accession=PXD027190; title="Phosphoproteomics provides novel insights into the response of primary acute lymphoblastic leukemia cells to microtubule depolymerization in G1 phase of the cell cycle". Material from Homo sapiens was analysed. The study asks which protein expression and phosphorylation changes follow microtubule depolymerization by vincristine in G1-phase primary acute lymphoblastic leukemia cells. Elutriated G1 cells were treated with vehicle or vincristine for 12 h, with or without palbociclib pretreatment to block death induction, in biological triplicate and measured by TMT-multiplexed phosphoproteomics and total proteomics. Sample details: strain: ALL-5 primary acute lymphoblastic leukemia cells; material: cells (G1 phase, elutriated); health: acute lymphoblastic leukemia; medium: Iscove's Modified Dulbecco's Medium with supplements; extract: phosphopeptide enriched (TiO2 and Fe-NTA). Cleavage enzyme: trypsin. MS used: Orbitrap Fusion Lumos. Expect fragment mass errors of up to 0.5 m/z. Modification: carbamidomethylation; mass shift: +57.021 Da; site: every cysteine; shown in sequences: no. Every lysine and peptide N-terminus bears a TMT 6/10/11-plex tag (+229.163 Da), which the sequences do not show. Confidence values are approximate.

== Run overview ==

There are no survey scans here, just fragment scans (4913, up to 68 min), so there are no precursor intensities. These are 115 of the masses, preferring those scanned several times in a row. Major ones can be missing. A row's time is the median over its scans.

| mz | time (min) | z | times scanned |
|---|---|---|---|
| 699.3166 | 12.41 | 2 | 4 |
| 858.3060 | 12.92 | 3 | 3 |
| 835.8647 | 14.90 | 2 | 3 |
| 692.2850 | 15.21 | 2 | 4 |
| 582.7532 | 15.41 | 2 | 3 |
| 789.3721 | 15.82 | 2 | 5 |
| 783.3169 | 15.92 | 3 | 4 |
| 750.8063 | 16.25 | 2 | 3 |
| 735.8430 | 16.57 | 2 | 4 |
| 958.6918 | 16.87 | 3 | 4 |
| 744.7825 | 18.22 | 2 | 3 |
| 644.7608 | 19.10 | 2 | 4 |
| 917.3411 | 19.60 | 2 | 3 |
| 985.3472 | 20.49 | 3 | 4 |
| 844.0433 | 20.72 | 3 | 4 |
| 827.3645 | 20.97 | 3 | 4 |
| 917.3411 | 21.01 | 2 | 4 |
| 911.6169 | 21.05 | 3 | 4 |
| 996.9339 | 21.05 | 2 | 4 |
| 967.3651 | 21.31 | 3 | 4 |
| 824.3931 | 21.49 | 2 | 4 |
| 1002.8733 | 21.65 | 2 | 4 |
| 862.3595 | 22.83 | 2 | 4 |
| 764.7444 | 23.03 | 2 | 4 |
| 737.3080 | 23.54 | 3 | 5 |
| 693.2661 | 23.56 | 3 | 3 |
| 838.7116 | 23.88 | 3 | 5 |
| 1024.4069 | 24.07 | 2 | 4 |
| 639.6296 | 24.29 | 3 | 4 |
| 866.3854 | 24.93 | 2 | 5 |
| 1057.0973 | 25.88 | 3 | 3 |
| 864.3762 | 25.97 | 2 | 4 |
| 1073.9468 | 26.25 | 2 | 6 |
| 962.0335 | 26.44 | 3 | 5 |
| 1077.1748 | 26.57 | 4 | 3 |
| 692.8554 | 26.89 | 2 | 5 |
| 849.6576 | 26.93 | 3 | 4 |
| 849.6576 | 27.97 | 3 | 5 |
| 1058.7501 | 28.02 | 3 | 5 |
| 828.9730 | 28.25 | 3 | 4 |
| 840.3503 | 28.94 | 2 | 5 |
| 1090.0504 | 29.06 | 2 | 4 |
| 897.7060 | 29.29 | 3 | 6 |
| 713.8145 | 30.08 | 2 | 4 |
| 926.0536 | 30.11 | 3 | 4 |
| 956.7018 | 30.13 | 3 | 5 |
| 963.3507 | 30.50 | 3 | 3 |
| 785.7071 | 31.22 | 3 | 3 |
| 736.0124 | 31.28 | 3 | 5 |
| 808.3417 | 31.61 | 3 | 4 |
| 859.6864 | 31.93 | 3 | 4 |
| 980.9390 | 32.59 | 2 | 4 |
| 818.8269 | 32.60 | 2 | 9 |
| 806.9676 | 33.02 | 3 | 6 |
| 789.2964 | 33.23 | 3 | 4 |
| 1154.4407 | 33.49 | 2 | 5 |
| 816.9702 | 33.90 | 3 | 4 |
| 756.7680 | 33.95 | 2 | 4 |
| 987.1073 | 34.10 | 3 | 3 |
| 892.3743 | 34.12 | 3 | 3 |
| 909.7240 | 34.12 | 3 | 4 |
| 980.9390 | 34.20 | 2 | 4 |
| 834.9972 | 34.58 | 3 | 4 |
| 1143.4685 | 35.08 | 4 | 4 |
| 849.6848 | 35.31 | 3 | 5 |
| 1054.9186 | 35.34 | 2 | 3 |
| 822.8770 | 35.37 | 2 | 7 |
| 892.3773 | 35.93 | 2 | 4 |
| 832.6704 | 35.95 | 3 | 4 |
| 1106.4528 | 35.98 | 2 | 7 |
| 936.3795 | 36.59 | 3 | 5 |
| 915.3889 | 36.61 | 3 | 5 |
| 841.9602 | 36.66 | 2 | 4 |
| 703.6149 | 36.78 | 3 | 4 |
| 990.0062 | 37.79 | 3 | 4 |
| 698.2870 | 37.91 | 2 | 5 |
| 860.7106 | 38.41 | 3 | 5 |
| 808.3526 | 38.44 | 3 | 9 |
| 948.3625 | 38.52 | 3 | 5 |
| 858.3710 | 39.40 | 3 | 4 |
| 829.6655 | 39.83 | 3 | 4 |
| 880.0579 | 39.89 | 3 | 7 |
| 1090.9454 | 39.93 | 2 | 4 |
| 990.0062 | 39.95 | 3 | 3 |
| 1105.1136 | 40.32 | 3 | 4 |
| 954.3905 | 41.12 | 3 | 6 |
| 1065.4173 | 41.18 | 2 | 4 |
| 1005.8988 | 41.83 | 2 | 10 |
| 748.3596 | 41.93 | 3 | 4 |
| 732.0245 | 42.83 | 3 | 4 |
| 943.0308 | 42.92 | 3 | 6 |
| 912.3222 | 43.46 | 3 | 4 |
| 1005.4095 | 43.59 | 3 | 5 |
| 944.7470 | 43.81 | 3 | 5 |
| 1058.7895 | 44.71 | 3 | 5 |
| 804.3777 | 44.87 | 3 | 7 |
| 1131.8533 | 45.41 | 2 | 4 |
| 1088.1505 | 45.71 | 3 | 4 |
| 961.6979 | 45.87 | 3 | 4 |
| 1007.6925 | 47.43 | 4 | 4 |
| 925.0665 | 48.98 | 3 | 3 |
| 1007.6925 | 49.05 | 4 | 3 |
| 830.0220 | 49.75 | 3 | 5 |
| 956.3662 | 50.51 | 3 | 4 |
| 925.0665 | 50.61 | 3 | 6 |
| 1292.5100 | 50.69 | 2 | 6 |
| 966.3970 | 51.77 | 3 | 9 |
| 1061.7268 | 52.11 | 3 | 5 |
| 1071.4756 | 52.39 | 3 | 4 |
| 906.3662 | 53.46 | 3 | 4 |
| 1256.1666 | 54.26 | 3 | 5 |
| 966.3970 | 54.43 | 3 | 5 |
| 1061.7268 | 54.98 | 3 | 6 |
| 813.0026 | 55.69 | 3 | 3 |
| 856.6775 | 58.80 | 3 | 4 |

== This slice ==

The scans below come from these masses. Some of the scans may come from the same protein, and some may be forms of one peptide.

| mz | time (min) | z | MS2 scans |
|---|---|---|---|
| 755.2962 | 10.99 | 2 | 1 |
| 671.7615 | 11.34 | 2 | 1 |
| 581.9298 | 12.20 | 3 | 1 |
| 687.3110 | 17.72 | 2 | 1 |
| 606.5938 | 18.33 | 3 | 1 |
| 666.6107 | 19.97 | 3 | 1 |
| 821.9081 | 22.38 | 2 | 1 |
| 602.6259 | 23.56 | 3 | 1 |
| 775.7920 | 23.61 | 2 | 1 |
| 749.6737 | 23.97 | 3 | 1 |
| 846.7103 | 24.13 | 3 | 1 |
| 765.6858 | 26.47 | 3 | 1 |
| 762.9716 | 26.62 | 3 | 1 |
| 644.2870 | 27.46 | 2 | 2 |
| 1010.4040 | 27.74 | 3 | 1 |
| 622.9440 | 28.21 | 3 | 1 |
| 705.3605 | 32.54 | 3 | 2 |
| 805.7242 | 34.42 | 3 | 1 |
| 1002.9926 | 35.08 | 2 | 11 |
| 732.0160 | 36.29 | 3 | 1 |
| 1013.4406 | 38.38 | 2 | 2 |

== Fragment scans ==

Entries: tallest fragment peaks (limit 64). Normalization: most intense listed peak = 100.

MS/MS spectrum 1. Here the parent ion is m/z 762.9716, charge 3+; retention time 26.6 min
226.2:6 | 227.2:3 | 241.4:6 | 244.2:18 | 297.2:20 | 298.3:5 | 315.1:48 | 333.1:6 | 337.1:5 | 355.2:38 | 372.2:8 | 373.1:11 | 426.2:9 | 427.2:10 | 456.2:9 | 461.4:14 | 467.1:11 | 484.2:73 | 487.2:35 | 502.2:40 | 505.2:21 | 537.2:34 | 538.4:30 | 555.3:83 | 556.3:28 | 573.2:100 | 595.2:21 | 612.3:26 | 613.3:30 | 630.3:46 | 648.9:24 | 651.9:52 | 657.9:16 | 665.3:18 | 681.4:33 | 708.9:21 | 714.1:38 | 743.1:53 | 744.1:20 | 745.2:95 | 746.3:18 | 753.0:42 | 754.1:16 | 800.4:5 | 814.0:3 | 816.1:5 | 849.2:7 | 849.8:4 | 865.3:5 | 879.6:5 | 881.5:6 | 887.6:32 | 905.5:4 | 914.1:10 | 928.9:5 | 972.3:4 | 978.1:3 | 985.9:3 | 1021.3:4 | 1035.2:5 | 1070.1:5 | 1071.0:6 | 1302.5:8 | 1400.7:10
Hits:
1. AADPPAENS[Phospho]S[Phospho]APEAEQGGAE: strong, 90%
Assignments: 333.1 y4, 461.4 y5, 887.6 y9, 372.2 b2, 487.2 b3, 244.2 b3^2, 681.4 b5, 881.5 b7, 665.3 b10^2, 1400.7 b11, 814.0 b13^2, 914.1 b15^2, 978.1 b16^2, 1035.2 b18^2, 1302.5 b11-H3PO4, 651.9 b11-H3PO4^2, 800.4 b14-H3PO4^2, 865.3 b15-H3PO4^2, 928.9 b16-H3PO4^2, 985.9 b18-H3PO4^2

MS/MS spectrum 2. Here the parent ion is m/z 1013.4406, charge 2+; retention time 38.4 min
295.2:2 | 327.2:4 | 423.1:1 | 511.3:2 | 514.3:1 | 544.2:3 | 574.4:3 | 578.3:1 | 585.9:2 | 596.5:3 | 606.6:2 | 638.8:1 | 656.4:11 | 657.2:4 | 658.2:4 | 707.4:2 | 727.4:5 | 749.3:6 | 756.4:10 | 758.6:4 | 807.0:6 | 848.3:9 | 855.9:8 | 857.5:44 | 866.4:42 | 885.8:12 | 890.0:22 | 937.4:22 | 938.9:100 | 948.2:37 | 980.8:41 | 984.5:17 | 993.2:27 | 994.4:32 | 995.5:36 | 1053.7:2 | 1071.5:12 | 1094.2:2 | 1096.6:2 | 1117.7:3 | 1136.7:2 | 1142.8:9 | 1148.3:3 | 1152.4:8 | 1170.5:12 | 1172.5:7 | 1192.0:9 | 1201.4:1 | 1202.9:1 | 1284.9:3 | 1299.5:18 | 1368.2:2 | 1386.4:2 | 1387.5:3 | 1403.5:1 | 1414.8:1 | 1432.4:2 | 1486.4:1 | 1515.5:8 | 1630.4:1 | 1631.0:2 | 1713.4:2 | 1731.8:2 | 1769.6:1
Hits:
1. SQES[Phospho]LTSQESEDTYL: strong, 95%
Assignments: 295.2 y2, 511.3 y4, 727.4 y6, 984.5 y8, 1071.5 y9, 1172.5 y10, 574.4 b3, 1170.5 b8, 1299.5 b9, 1515.5 b11, 1731.8 b13, 756.4 b5-H3PO4, 857.5 b6-H3PO4, 937.4 b6-H2O, 1152.4 b8-H2O

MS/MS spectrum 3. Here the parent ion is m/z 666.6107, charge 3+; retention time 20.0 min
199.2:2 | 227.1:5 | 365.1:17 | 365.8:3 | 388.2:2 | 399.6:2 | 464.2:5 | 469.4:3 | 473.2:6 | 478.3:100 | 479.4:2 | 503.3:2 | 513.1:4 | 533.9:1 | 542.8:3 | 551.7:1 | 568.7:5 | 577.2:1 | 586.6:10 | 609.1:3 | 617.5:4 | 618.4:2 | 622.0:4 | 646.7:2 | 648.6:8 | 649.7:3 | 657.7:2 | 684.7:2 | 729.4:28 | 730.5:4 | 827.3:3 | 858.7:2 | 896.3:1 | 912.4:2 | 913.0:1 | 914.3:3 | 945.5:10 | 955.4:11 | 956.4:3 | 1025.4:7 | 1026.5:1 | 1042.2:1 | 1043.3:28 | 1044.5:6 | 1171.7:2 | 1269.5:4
Hits:
1. AEDS[Phospho]DSEPEPEDNVR: strong, 90%
2. AEDSDS[Phospho]EPEPEDNVR: very weak, 10%
Assignments, assuming the first: 388.2 y3, 503.3 y4, 729.4 y6, 955.4 y8, 478.3 y8^2, 542.8 y9^2, 827.3 b5, 914.3 b6, 1043.3 b7, 1269.5 b9, 912.4 b14^2, 469.4 y8-H2O^2, 945.5 b7-H3PO4, 1025.4 b7-H2O, 473.2 b7-H3PO4^2, 513.1 b7-H2O^2, 365.1 y6^2 or b5-H3PO4^2, 586.6 y10^2 or b9-H3PO4^2, 730.5 y6 13C, 956.4 y8 13C, 1026.5 b7-H2O 13C, 1044.5 b7 13C

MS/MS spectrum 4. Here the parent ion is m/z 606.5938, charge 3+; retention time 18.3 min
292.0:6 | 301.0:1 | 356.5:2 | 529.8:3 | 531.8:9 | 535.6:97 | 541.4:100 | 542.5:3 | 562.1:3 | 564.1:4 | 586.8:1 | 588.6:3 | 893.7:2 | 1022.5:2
Hits:
1. TES[Phospho]GYGSES[Phospho]SLRR: very weak, 20%
2. TESGYGS[Phospho]ES[Phospho]SLRR: very weak, 15%
3. TES[Phospho]GYGSESS[Phospho]LRR: very weak, 15%
4. TESGYGS[Phospho]ESS[Phospho]LRR: very weak, 10%
Assignments, assuming the first: 531.8 y4, 292.0 y8-H3PO4^3, 1022.5 b8-H3PO4

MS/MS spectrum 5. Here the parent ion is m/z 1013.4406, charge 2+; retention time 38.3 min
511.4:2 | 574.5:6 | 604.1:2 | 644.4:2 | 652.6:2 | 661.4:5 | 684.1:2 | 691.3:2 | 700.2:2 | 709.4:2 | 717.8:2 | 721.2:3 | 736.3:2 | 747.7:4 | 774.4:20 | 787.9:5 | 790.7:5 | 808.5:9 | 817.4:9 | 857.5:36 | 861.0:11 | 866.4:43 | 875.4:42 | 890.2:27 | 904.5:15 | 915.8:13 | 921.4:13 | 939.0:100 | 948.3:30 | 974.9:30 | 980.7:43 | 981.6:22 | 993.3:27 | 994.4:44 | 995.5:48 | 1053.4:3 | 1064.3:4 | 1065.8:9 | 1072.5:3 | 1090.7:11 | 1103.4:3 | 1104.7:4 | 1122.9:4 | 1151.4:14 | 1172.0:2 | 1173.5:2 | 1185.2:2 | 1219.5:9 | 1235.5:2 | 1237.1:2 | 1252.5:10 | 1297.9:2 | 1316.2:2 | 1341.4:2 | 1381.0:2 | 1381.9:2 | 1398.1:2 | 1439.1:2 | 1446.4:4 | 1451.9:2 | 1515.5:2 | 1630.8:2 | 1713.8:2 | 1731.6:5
Hits:
1. SQESLTSQES[Phospho]EDTYL: very strong, 98%
Assignments: 1064.3 y8, 1151.4 y9, 1252.5 y10, 574.5 b3, 661.4 b4, 774.4 b5, 875.4 b6, 1090.7 b8, 1219.5 b9, 709.4 y6-H3PO4, 1053.4 y9-H3PO4, 644.4 b4-NH3, 857.5 b6-H2O, 1072.5 b8-H2O, 1713.8 b13-H2O

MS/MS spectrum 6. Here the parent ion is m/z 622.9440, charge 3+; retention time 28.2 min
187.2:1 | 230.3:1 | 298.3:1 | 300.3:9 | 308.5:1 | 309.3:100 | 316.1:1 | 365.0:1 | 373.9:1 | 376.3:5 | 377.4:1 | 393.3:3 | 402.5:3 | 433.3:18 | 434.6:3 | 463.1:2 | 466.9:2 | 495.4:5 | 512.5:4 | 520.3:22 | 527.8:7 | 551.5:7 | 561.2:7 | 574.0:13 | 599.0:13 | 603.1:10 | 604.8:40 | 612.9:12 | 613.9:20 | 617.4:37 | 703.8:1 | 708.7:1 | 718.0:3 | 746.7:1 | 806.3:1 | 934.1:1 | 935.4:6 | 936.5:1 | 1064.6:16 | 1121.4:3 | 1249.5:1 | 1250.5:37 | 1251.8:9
Hits:
1. LT[Phospho]S[Phospho]DEEGEPSGK: very strong, 99%
Assignments: 376.3 y1, 433.3 y2, 520.3 y3, 617.4 y4, 309.3 y4^2, 402.5 y6^2, 935.4 b5, 1121.4 b7, 561.2 b7^2, 1250.5 b8, 718.0 b10^2, 300.3 y4-H2O^2, 393.3 y6-H2O^2, 512.5 b7-H3PO4^2, 1249.5 b9-H3PO4, 377.4 y1 13C, 936.5 b5 13C

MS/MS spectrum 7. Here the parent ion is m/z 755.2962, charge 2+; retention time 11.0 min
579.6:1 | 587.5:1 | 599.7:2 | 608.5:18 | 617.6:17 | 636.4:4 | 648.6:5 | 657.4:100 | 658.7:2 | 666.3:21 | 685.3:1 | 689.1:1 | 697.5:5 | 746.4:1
Hits: none found

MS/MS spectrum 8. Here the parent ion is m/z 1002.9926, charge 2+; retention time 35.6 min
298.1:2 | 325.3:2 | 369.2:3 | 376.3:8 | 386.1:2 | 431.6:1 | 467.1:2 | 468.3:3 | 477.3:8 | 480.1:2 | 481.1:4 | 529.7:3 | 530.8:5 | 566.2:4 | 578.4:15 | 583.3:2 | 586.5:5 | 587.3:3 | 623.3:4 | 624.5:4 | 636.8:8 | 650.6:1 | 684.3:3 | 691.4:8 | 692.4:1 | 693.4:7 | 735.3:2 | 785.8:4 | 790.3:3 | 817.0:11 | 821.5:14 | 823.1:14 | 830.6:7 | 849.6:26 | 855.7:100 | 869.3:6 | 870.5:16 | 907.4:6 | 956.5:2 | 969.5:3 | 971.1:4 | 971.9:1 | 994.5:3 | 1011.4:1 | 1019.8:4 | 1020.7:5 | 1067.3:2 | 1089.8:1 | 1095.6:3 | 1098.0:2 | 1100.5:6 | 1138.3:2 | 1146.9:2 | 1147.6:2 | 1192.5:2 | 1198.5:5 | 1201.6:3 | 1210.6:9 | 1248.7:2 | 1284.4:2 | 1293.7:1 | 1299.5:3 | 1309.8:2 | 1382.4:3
Hits: no peptide assigned

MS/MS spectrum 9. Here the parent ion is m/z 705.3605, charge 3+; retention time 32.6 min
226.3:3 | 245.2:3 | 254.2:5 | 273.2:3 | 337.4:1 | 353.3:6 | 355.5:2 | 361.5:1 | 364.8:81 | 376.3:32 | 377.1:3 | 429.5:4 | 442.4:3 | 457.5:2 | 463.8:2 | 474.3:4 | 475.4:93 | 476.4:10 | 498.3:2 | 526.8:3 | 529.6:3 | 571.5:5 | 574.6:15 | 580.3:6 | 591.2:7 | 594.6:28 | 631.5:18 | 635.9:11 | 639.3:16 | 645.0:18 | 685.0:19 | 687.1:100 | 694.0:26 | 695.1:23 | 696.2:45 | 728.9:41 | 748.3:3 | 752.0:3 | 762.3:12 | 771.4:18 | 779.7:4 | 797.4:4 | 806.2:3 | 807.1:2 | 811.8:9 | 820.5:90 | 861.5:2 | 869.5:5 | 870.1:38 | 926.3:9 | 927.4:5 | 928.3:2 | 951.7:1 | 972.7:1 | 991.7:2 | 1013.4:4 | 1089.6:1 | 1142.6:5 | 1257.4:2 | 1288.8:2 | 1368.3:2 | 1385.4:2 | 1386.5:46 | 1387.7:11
Hits:
1. VLSS[Phospho]TSEEDEPGVVK: weak, 50%
2. VLS[Phospho]STSEEDEPGVVK: very weak, 30%
3. VLSST[Phospho]SEEDEPGVVK: very weak, 10%
4. VLSSTS[Phospho]EEDEPGVVK: very weak, 10%
Assignments, assuming the first: 376.3 y1, 475.4 y2, 574.6 y3, 631.5 y4, 364.8 y5^2, 429.5 y6^2, 972.7 y7, 442.4 b2, 696.2 b4, 797.4 b5, 1013.4 b7, 1142.6 b8, 1386.5 b10, 694.0 b10^2, 820.5 b13^2, 870.1 b14^2, 498.3 b7-H2O^2, 580.3 b9-H3PO4^2, 1288.8 b10-H3PO4, 645.0 b10-H3PO4^2, 685.0 b10-H2O^2, 377.1 y1 13C, 476.4 y2 13C, 1387.7 b10 13C

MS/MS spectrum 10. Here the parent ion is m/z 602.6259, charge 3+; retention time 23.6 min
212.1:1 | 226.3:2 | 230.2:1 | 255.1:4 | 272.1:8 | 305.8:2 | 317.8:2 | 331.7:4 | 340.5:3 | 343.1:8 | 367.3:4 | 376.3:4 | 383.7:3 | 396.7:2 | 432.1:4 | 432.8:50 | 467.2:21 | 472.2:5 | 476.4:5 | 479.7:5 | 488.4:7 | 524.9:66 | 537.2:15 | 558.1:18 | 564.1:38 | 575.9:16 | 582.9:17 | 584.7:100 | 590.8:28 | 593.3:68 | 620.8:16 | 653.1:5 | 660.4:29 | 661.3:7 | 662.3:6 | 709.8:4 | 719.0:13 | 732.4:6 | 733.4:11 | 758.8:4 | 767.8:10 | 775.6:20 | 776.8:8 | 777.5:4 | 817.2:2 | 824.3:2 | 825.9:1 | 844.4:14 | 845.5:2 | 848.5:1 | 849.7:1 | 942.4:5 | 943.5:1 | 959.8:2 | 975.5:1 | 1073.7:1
Hits:
1. LYRSDS[Phospho]DSSTLPR: strong, 95%
Assignments: 272.1 y2, 660.4 y6, 942.4 y8, 343.1 b1, 331.7 b3^2, 432.8 b5^2, 255.1 y2-NH3, 844.4 y8-H3PO4, 467.2 b6-H3PO4^2, 524.9 b7-H3PO4^2, 719.0 b11-H3PO4^2, 758.8 b11-H2O^2, 767.8 b11^2 or b12-H3PO4^2, 661.3 y6 13C, 845.5 y8-H3PO4 13C, 943.5 y8 13C

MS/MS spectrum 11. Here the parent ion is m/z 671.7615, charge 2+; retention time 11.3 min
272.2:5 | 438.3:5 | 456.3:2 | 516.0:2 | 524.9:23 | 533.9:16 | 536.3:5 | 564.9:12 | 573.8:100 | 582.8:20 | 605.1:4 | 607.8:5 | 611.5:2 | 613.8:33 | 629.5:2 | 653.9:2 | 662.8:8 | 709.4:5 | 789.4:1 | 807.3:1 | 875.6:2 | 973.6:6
Hits:
1. S[Phospho]SRS[Phospho]PS[Phospho]PR: weak, 45%
2. SS[Phospho]RS[Phospho]PS[Phospho]PR: very weak, 35%
Assignments, assuming the first: 272.2 y2, 536.3 y4, 807.3 b4, 438.3 y4-H3PO4, 605.1 y5-H3PO4, 709.4 b4-H3PO4, 789.4 b4-H2O, 973.6 b6-H3PO4, 456.3 a2, 662.8 precursor-H2O^2

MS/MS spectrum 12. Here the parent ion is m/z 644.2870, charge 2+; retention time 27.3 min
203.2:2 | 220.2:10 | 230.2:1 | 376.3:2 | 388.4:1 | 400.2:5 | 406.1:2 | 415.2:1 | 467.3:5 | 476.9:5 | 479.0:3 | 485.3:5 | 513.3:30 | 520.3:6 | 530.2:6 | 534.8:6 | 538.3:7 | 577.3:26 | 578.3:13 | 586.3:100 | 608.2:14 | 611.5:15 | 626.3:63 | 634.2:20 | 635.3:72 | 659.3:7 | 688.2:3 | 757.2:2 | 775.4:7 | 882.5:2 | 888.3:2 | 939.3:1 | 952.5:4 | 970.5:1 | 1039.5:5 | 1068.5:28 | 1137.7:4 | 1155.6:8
Hits:
1. GIISS[Phospho]DGESN: weak, 55%
2. GIIS[Phospho]SDGESN: weak, 45%
Assignments, assuming the first: 220.2 y2, 688.2 y6, 775.4 y7, 400.2 b2, 513.3 b3, 882.5 b6, 1068.5 b8, 1155.6 b9, 970.5 b8-H3PO4, 1137.7 b9-H2O, 485.3 a3, 635.3 precursor-H2O^2

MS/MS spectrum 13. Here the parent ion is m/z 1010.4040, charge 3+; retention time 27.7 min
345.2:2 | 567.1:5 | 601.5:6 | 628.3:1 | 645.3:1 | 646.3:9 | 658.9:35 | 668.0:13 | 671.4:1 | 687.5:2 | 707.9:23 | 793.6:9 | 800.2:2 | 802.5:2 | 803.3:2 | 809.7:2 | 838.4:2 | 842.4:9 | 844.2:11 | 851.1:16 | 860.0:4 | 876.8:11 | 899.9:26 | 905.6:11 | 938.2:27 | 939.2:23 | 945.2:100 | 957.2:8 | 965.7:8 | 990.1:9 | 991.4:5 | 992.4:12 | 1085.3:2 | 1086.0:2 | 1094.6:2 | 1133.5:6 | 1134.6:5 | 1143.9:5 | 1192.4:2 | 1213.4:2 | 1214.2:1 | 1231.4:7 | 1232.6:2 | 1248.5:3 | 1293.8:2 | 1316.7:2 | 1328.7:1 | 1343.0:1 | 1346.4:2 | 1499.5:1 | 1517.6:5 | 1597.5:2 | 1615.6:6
Hits:
1. DWDKES[Phospho]DGPDDSRPESASDS[Phospho]DT: very weak, 30%
2. DWDKES[Phospho]DGPDDSRPESAS[Phospho]DSDT: very weak, 25%
3. DWDKES[Phospho]DGPDDSRPESASDSDT[Phospho]: very weak, 25%
4. DWDKES[Phospho]DGPDDSRPES[Phospho]ASDSDT: very weak, 10%
Assignments, assuming the first: 1231.4 y11, 1615.6 y15, 1192.4 y19^2, 345.2 b1, 646.3 b3, 842.4 b10^2, 899.9 b11^2, 876.8 b19^3, 1133.5 y11-H3PO4, 1517.6 y15-H3PO4, 1597.5 y15-H2O, 1143.9 y19-H3PO4^2, 601.5 b6-H3PO4^2, 1316.7 b7-H3PO4, 658.9 b7-H3PO4^2, 687.5 b8-H3PO4^2, 793.6 b10-H3PO4^2, 851.1 b11-H3PO4^2, 844.2 b19-H3PO4^3, 938.2 b21-H3PO4^3, 707.9 b7^2 or b14-H2O^3, 1232.6 y11 13C

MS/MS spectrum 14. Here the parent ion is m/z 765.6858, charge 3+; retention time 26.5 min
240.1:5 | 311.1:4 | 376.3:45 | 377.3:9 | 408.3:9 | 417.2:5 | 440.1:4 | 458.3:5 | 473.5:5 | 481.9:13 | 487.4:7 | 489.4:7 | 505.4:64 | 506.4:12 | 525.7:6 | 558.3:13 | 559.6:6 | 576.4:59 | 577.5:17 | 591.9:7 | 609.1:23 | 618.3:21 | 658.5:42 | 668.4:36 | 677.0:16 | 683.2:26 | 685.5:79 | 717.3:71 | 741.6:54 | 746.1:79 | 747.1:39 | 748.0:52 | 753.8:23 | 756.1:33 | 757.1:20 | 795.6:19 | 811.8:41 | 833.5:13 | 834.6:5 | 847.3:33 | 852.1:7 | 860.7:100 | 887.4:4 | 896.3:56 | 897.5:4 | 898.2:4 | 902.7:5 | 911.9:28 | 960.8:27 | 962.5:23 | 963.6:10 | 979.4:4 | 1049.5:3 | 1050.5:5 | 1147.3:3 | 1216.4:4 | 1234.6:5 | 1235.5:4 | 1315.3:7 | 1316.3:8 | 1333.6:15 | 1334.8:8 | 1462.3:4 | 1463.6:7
Hits:
1. EDSAYGS[Phospho]QSVEQEAEK: weak, 50%
2. EDS[Phospho]AYGSQSVEQEAEK: weak, 45%
Assignments, assuming the first: 376.3 y1, 505.4 y2, 576.4 y3, 833.5 y5, 417.2 y5^2, 962.5 y6, 481.9 y6^2, 795.6 b5, 1234.6 b9, 1333.6 b10, 860.7 b13^2, 896.3 b14^2, 960.8 b15^2, 487.4 y2-H2O, 558.3 y3-H2O, 902.7 y14-H2O^2, 1049.5 b8-H3PO4, 609.1 b9-H2O^2, 658.5 b10-H2O^2, 683.2 b11-H3PO4^2, 811.8 b13-H3PO4^2, 847.3 b14-H3PO4^2, 911.9 y14^2 or b15-H3PO4^2, 377.3 y1 13C, 506.4 y2 13C, 577.5 y3 13C, 834.6 y5 13C, 963.6 y6 13C, 1334.8 b10 13C

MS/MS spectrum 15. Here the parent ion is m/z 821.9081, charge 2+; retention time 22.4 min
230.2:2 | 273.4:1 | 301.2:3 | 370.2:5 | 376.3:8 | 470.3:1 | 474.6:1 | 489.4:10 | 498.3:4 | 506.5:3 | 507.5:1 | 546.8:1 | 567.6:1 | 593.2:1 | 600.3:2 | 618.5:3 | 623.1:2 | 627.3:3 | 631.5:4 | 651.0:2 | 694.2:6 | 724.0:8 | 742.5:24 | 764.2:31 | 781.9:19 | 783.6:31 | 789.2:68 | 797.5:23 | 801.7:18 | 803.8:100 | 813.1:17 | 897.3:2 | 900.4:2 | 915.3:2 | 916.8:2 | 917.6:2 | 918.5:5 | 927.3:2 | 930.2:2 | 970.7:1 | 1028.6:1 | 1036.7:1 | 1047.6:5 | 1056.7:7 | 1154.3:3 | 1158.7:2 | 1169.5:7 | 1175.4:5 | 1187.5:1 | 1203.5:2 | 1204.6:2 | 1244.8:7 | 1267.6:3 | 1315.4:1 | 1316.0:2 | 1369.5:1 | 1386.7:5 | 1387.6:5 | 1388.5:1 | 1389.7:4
Hits:
1. AS[Phospho]QEDANEIK: very strong, 99%
Assignments: 376.3 y1, 489.4 y2, 618.5 y3, 918.5 y6, 1047.6 y7, 301.2 b1, 1154.3 b8, 1267.6 b9, 1244.8 y9-H3PO4, 370.2 b2-H3PO4, 498.3 b3-H3PO4, 627.3 b4-H3PO4, 742.5 b5-H3PO4, 927.3 b7-H3PO4, 1169.5 b9-H3PO4, 813.1 precursor-H2O^2

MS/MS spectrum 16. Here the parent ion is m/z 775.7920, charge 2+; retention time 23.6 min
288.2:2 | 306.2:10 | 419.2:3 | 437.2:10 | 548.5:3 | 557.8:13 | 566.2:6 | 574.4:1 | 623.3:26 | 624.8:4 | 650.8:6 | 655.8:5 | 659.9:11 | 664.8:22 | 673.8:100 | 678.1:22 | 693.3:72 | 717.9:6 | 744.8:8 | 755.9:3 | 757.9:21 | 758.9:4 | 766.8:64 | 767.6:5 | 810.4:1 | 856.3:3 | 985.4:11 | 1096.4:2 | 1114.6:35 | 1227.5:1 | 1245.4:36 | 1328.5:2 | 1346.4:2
Hits:
1. S[Phospho]QTDDEEMTGE: moderate, 65%
2. SQT[Phospho]DDEEMTGE: very weak, 30%
Assignments, assuming the first: 306.2 y3, 437.2 y4, 566.2 y5, 856.3 b5, 985.4 b6, 1114.6 b7, 1245.4 b8, 288.2 y3-H2O, 419.2 y4-H2O, 1096.4 b7-H2O, 1227.5 b8-H2O, 1328.5 b9-H2O, 766.8 precursor-H2O^2

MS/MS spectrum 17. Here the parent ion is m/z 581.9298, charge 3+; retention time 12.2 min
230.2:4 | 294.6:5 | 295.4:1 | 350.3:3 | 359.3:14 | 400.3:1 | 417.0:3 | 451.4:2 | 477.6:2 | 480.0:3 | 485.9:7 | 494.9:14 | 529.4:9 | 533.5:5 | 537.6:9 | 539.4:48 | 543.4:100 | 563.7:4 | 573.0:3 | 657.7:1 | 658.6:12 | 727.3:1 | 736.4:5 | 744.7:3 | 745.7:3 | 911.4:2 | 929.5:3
Hits:
1. AVEESS[Phospho]DEERQR: strong, 95%
2. AVEES[Phospho]SDEERQR: very weak, 5%
Assignments, assuming the first: 359.3 y5^2, 417.0 y6^2, 543.4 y8^2, 529.4 b3, 658.6 b4, 494.9 y8-H3PO4^2, 929.5 b7-H3PO4, 736.4 b11-H3PO4^2

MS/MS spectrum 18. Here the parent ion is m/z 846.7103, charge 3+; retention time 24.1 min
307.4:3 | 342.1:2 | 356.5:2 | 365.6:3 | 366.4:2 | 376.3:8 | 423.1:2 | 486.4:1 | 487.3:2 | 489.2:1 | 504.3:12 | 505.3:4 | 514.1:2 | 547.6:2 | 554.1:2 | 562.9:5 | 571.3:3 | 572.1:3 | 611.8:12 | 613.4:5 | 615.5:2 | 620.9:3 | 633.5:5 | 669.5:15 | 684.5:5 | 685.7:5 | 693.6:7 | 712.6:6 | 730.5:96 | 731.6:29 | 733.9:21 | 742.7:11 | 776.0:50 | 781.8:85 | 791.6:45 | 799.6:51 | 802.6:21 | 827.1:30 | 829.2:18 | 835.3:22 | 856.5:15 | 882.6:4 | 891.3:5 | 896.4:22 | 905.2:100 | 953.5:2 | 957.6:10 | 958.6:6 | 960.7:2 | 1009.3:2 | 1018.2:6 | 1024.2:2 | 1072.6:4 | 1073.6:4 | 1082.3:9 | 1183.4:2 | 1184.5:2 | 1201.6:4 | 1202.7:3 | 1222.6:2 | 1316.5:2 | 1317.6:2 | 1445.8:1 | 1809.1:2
Hits:
1. GRTS[Phospho]S[Phospho]TNEDEDLNPEQK: weak, 50%
2. GRTS[Phospho]ST[Phospho]NEDEDLNPEQK: very weak, 20%
3. GRT[Phospho]SS[Phospho]TNEDEDLNPEQK: very weak, 15%
4. GRT[Phospho]SST[Phospho]NEDEDLNPEQK: very weak, 5%
Assignments, assuming the first: 376.3 y1, 504.3 y2, 633.5 y3, 730.5 y4, 365.6 y4^2, 957.6 y6, 1072.6 y7, 1201.6 y8, 1316.5 y9, 1445.8 y10, 1222.6 b8, 611.8 b8^2, 669.5 b9^2, 733.9 b10^2, 791.6 b11^2, 905.2 b13^2, 953.5 b14^2, 1018.2 b15^2, 1082.3 b16^2, 487.3 y2-NH3, 712.6 y4-H2O, 613.4 b4-H3PO4, 307.4 b4-H3PO4^2, 562.9 b8-H3PO4^2, 742.7 b11-H3PO4^2, 505.3 y2 13C, 731.6 y4 13C, 958.6 y6 13C, 1202.7 y8 13C, 1317.6 y9 13C

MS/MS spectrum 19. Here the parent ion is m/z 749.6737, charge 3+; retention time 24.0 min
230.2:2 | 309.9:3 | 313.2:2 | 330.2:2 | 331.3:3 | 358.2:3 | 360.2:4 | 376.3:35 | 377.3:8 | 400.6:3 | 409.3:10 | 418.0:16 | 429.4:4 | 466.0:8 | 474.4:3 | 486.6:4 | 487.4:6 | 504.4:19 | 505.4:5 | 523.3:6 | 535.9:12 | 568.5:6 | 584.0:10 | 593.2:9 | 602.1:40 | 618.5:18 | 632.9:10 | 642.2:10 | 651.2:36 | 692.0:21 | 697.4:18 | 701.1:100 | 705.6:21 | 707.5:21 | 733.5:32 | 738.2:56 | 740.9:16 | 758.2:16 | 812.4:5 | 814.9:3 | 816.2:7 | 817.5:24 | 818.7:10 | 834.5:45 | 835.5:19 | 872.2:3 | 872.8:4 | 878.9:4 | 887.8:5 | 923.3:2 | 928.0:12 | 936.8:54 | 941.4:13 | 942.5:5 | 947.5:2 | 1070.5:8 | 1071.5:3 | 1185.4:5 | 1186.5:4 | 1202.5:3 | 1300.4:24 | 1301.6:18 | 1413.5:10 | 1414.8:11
Hits:
1. QAS[Phospho]DTEEDDITDNQK: strong, 90%
2. QASDT[Phospho]EEDDITDNQK: very weak, 5%
Assignments, assuming the first: 376.3 y1, 504.4 y2, 618.5 y3, 309.9 y3^2, 733.5 y4, 834.5 y5, 418.0 y5^2, 947.5 y6, 474.4 y6^2, 429.4 b2, 812.4 b5, 941.4 b6, 1070.5 b7, 535.9 b7^2, 1185.4 b8, 593.2 b8^2, 1300.4 b9, 1413.5 b10, 707.5 b10^2, 758.2 b11^2, 872.8 b13^2, 936.8 b14^2, 923.3 b6-H2O, 1202.5 b9-H3PO4, 602.1 b9-H3PO4^2, 330.2 a1, 817.5 y5-NH3 or y12-H2O^2, 377.3 y1 13C, 505.4 y2 13C, 835.5 y5 13C, 942.5 b6 13C, 1071.5 b7 13C, 1186.5 b8 13C, 1301.6 b9 13C

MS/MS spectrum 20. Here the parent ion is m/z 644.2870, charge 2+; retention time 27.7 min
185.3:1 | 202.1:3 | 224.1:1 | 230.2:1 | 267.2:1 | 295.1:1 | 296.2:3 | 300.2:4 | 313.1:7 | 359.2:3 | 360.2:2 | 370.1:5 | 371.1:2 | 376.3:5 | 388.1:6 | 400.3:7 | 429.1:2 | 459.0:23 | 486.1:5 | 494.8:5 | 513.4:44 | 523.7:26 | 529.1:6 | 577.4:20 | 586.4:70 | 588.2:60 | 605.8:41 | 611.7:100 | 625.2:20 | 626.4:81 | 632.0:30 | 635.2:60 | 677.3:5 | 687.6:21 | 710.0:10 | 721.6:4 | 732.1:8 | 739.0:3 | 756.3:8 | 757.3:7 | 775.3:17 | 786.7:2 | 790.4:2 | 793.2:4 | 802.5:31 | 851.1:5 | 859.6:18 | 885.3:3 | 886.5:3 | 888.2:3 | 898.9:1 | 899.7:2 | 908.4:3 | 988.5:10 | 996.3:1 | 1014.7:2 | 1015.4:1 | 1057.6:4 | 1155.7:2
Hits:
1. GIISSDGES[Phospho]N: very strong, 99%
Assignments: 300.2 y2, 429.1 y3, 486.1 y4, 775.3 y7, 888.2 y8, 400.3 b2, 513.4 b3, 687.6 b5, 802.5 b6, 859.6 b7, 988.5 b8, 202.1 y2-H3PO4, 388.1 y4-H3PO4, 677.3 y7-H3PO4, 790.4 y8-H3PO4, 1057.6 b9-H3PO4, 635.2 precursor-H2O^2

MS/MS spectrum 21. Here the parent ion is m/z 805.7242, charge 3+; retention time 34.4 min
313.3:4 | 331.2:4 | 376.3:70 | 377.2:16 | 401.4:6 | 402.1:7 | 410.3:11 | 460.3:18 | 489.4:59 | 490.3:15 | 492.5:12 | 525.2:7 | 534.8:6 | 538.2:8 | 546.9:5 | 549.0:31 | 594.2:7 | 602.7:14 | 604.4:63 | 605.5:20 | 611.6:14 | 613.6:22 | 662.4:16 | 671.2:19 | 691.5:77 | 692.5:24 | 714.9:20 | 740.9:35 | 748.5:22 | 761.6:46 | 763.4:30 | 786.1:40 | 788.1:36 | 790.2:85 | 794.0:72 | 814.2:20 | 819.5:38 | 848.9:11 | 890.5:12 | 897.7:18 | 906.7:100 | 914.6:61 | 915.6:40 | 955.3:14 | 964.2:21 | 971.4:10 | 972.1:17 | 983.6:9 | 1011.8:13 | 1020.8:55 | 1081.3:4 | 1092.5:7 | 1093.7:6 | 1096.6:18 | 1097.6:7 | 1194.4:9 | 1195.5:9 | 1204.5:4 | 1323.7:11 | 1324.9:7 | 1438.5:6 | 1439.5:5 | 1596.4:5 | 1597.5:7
Hits:
1. TEPEEVS[Phospho]IEDSAQSDLK: strong, 95%
Assignments: 376.3 y1, 489.4 y2, 604.4 y3, 691.5 y4, 819.5 y5, 410.3 y5^2, 890.5 y6, 1092.5 y8, 546.9 y8^2, 611.6 y9^2, 331.2 b1, 460.3 b2, 914.6 b6, 1323.7 b9, 662.4 b9^2, 1438.5 b10, 763.4 b11^2, 906.7 b14^2, 964.2 b15^2, 1020.8 b16^2, 983.6 b7-H3PO4, 492.5 b7-H3PO4^2, 1096.6 b8-H3PO4, 549.0 b8-H3PO4^2, 613.6 b9-H3PO4^2, 671.2 b10-H3PO4^2, 790.2 b12-H2O^2, 814.2 b13-H3PO4^2, 897.7 b14-H2O^2, 971.4 b16-H3PO4^2, 377.2 y1 13C, 490.3 y2 13C, 605.5 y3 13C, 692.5 y4 13C, 915.6 b6 13C, 1093.7 y8 13C, 1097.6 b8-H3PO4 13C, 1324.9 b9 13C, 1439.5 b10 13C

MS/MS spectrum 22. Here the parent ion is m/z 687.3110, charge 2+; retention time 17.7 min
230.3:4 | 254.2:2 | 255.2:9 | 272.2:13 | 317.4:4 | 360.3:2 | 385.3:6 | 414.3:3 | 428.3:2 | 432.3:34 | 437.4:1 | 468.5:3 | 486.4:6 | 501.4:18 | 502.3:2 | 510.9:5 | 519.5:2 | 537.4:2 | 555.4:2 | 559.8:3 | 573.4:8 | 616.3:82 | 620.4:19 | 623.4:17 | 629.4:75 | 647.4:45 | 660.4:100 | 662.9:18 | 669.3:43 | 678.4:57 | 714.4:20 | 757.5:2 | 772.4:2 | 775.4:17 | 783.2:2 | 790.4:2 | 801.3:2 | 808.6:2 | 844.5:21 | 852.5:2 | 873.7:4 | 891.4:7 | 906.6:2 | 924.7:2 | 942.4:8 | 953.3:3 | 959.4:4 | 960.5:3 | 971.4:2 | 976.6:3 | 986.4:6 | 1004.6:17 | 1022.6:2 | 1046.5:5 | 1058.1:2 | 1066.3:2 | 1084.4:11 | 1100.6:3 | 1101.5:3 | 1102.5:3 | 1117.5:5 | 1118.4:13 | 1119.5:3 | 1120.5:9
Against scan 10, the neutral mass is about 432.25 Da lighter. Shared peaks include scan 10's y2, y6 and y8.
Hits:
1. SDS[Phospho]DSSTLPR: very strong, 99%
Assignments: 272.2 y2, 385.3 y3, 486.4 y4, 573.4 y5, 660.4 y6, 775.4 y7, 942.4 y8, 317.4 b1, 432.3 b2, 714.4 b4, 801.3 b5, 1102.5 b8, 255.2 y2-NH3, 555.4 y5-H2O, 757.5 y7-H2O, 844.5 y8-H3PO4, 959.4 y9-H3PO4, 414.3 b2-H2O, 501.4 b3-H3PO4, 616.3 b4-H3PO4, 790.4 b6-H3PO4, 891.4 b7-H3PO4, 971.4 b7-H2O, 1004.6 b8-H3PO4, 1084.4 b8-H2O, 1101.5 b9-H3PO4, 678.4 precursor-H2O^2, 502.3 b3-H3PO4 13C, 960.5 y9-H3PO4 13C

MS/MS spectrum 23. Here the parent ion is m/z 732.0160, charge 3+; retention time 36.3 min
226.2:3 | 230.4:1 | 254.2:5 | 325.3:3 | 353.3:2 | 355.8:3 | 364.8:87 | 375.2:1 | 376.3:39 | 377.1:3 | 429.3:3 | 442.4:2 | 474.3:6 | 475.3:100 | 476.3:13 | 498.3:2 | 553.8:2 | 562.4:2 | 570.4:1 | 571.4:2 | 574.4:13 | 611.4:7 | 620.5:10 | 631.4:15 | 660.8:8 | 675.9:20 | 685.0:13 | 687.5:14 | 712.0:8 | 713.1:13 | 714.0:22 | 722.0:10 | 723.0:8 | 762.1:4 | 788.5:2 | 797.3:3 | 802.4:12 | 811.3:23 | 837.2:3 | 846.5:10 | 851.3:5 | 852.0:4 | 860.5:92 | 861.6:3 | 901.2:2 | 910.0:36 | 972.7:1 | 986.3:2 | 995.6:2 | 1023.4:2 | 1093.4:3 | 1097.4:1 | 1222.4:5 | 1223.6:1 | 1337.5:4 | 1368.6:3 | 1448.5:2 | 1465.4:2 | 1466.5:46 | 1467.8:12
Hits:
1. VLS[Phospho]STS[Phospho]EEDEPGVVK: weak, 45%
2. VLSS[Phospho]TS[Phospho]EEDEPGVVK: very weak, 25%
3. VLS[Phospho]S[Phospho]TSEEDEPGVVK: very weak, 10%
Assignments, assuming the first: 376.3 y1, 475.3 y2, 574.4 y3, 631.4 y4, 364.8 y5^2, 429.3 y6^2, 442.4 b2, 797.3 b5, 1093.4 b7, 1222.4 b8, 1337.5 b9, 1466.5 b10, 860.5 b13^2, 910.0 b14^2, 995.6 b7-H3PO4, 498.3 b7-H3PO4^2, 620.5 b9-H3PO4^2, 1368.6 b10-H3PO4, 1448.5 b10-H2O, 685.0 b10-H3PO4^2, 851.3 b13-H2O^2, 811.3 b12^2 or b13-H3PO4^2, 377.1 y1 13C, 476.3 y2 13C, 1223.6 b8 13C

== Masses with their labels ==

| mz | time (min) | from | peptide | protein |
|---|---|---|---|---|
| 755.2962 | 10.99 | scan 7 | unknown | - |
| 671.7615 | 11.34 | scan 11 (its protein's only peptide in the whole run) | S[Phospho]SRS[Phospho]PS[Phospho]PR (only a guess) | SREK1, if the peptide is right (rests on one peptide) |
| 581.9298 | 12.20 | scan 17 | AVEESS[Phospho]DEERQR (site uncertain) | HIRIP3 |
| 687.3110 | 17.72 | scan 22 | SDS[Phospho]DSSTLPR | WWC3 |
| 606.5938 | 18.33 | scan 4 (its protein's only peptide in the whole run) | TES[Phospho]GYGSES[Phospho]SLRR (only a guess) | CERT1, if the peptide is right (rests on one peptide) |
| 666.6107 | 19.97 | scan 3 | AEDS[Phospho]DSEPEPEDNVR (site uncertain) | XRN2 |
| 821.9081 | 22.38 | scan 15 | AS[Phospho]QEDANEIK | RNF20 |
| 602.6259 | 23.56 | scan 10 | LYRSDS[Phospho]DSSTLPR | WWC3 |
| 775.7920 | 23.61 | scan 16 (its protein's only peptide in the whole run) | S[Phospho]QTDDEEMTGE (site uncertain) | KXD1 (rests on one peptide) |
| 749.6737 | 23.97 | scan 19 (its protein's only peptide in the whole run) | QAS[Phospho]DTEEDDITDNQK (site uncertain) | UBN2 (rests on one peptide) |
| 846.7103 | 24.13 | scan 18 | GRTS[Phospho]S[Phospho]TNEDEDLNPEQK (site uncertain) | TCF12 |
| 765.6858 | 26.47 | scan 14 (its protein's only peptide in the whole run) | EDSAYGS[Phospho]QSVEQEAEK (site uncertain) | NFKB2 (rests on one peptide) |
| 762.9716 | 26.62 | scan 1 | AADPPAENS[Phospho]S[Phospho]APEAEQGGAE | YBX1 |
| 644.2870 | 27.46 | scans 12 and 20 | GIISSDGES[Phospho]N | HIRIP3 |
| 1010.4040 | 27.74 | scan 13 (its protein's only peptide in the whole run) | DWDKES[Phospho]DGPDDSRPESASDS[Phospho]DT (site uncertain) | RRP15 (rests on one peptide) |
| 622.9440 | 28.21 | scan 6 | LT[Phospho]S[Phospho]DEEGEPSGK | LEO1 |
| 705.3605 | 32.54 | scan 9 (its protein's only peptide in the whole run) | VLSS[Phospho]TSEEDEPGVVK (site uncertain) | NCOA7 (rests on one peptide) |
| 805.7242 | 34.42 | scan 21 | TEPEEVS[Phospho]IEDSAQSDLK | IFI16 |
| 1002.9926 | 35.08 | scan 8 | unknown | - |
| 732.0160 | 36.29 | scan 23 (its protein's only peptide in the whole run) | VLS[Phospho]STS[Phospho]EEDEPGVVK (site uncertain) | NCOA7 (rests on one peptide) |
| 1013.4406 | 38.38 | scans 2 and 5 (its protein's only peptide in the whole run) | SQESLTSQES[Phospho]EDTYL | TBC1D10A (rests on one peptide) |

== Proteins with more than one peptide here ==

- Scans 10 and 22: 2 peptides of Protein WWC3 (WWC3, Q9ULE0). These scans cover residues 1046-1058 of its 1216 residues.
- Scans 12, 17 and 20: 2 peptides of HIRA-interacting protein 3 (HIRIP3, Q9BW71). These scans cover residues 138-149 and 547-556 of its 556 residues.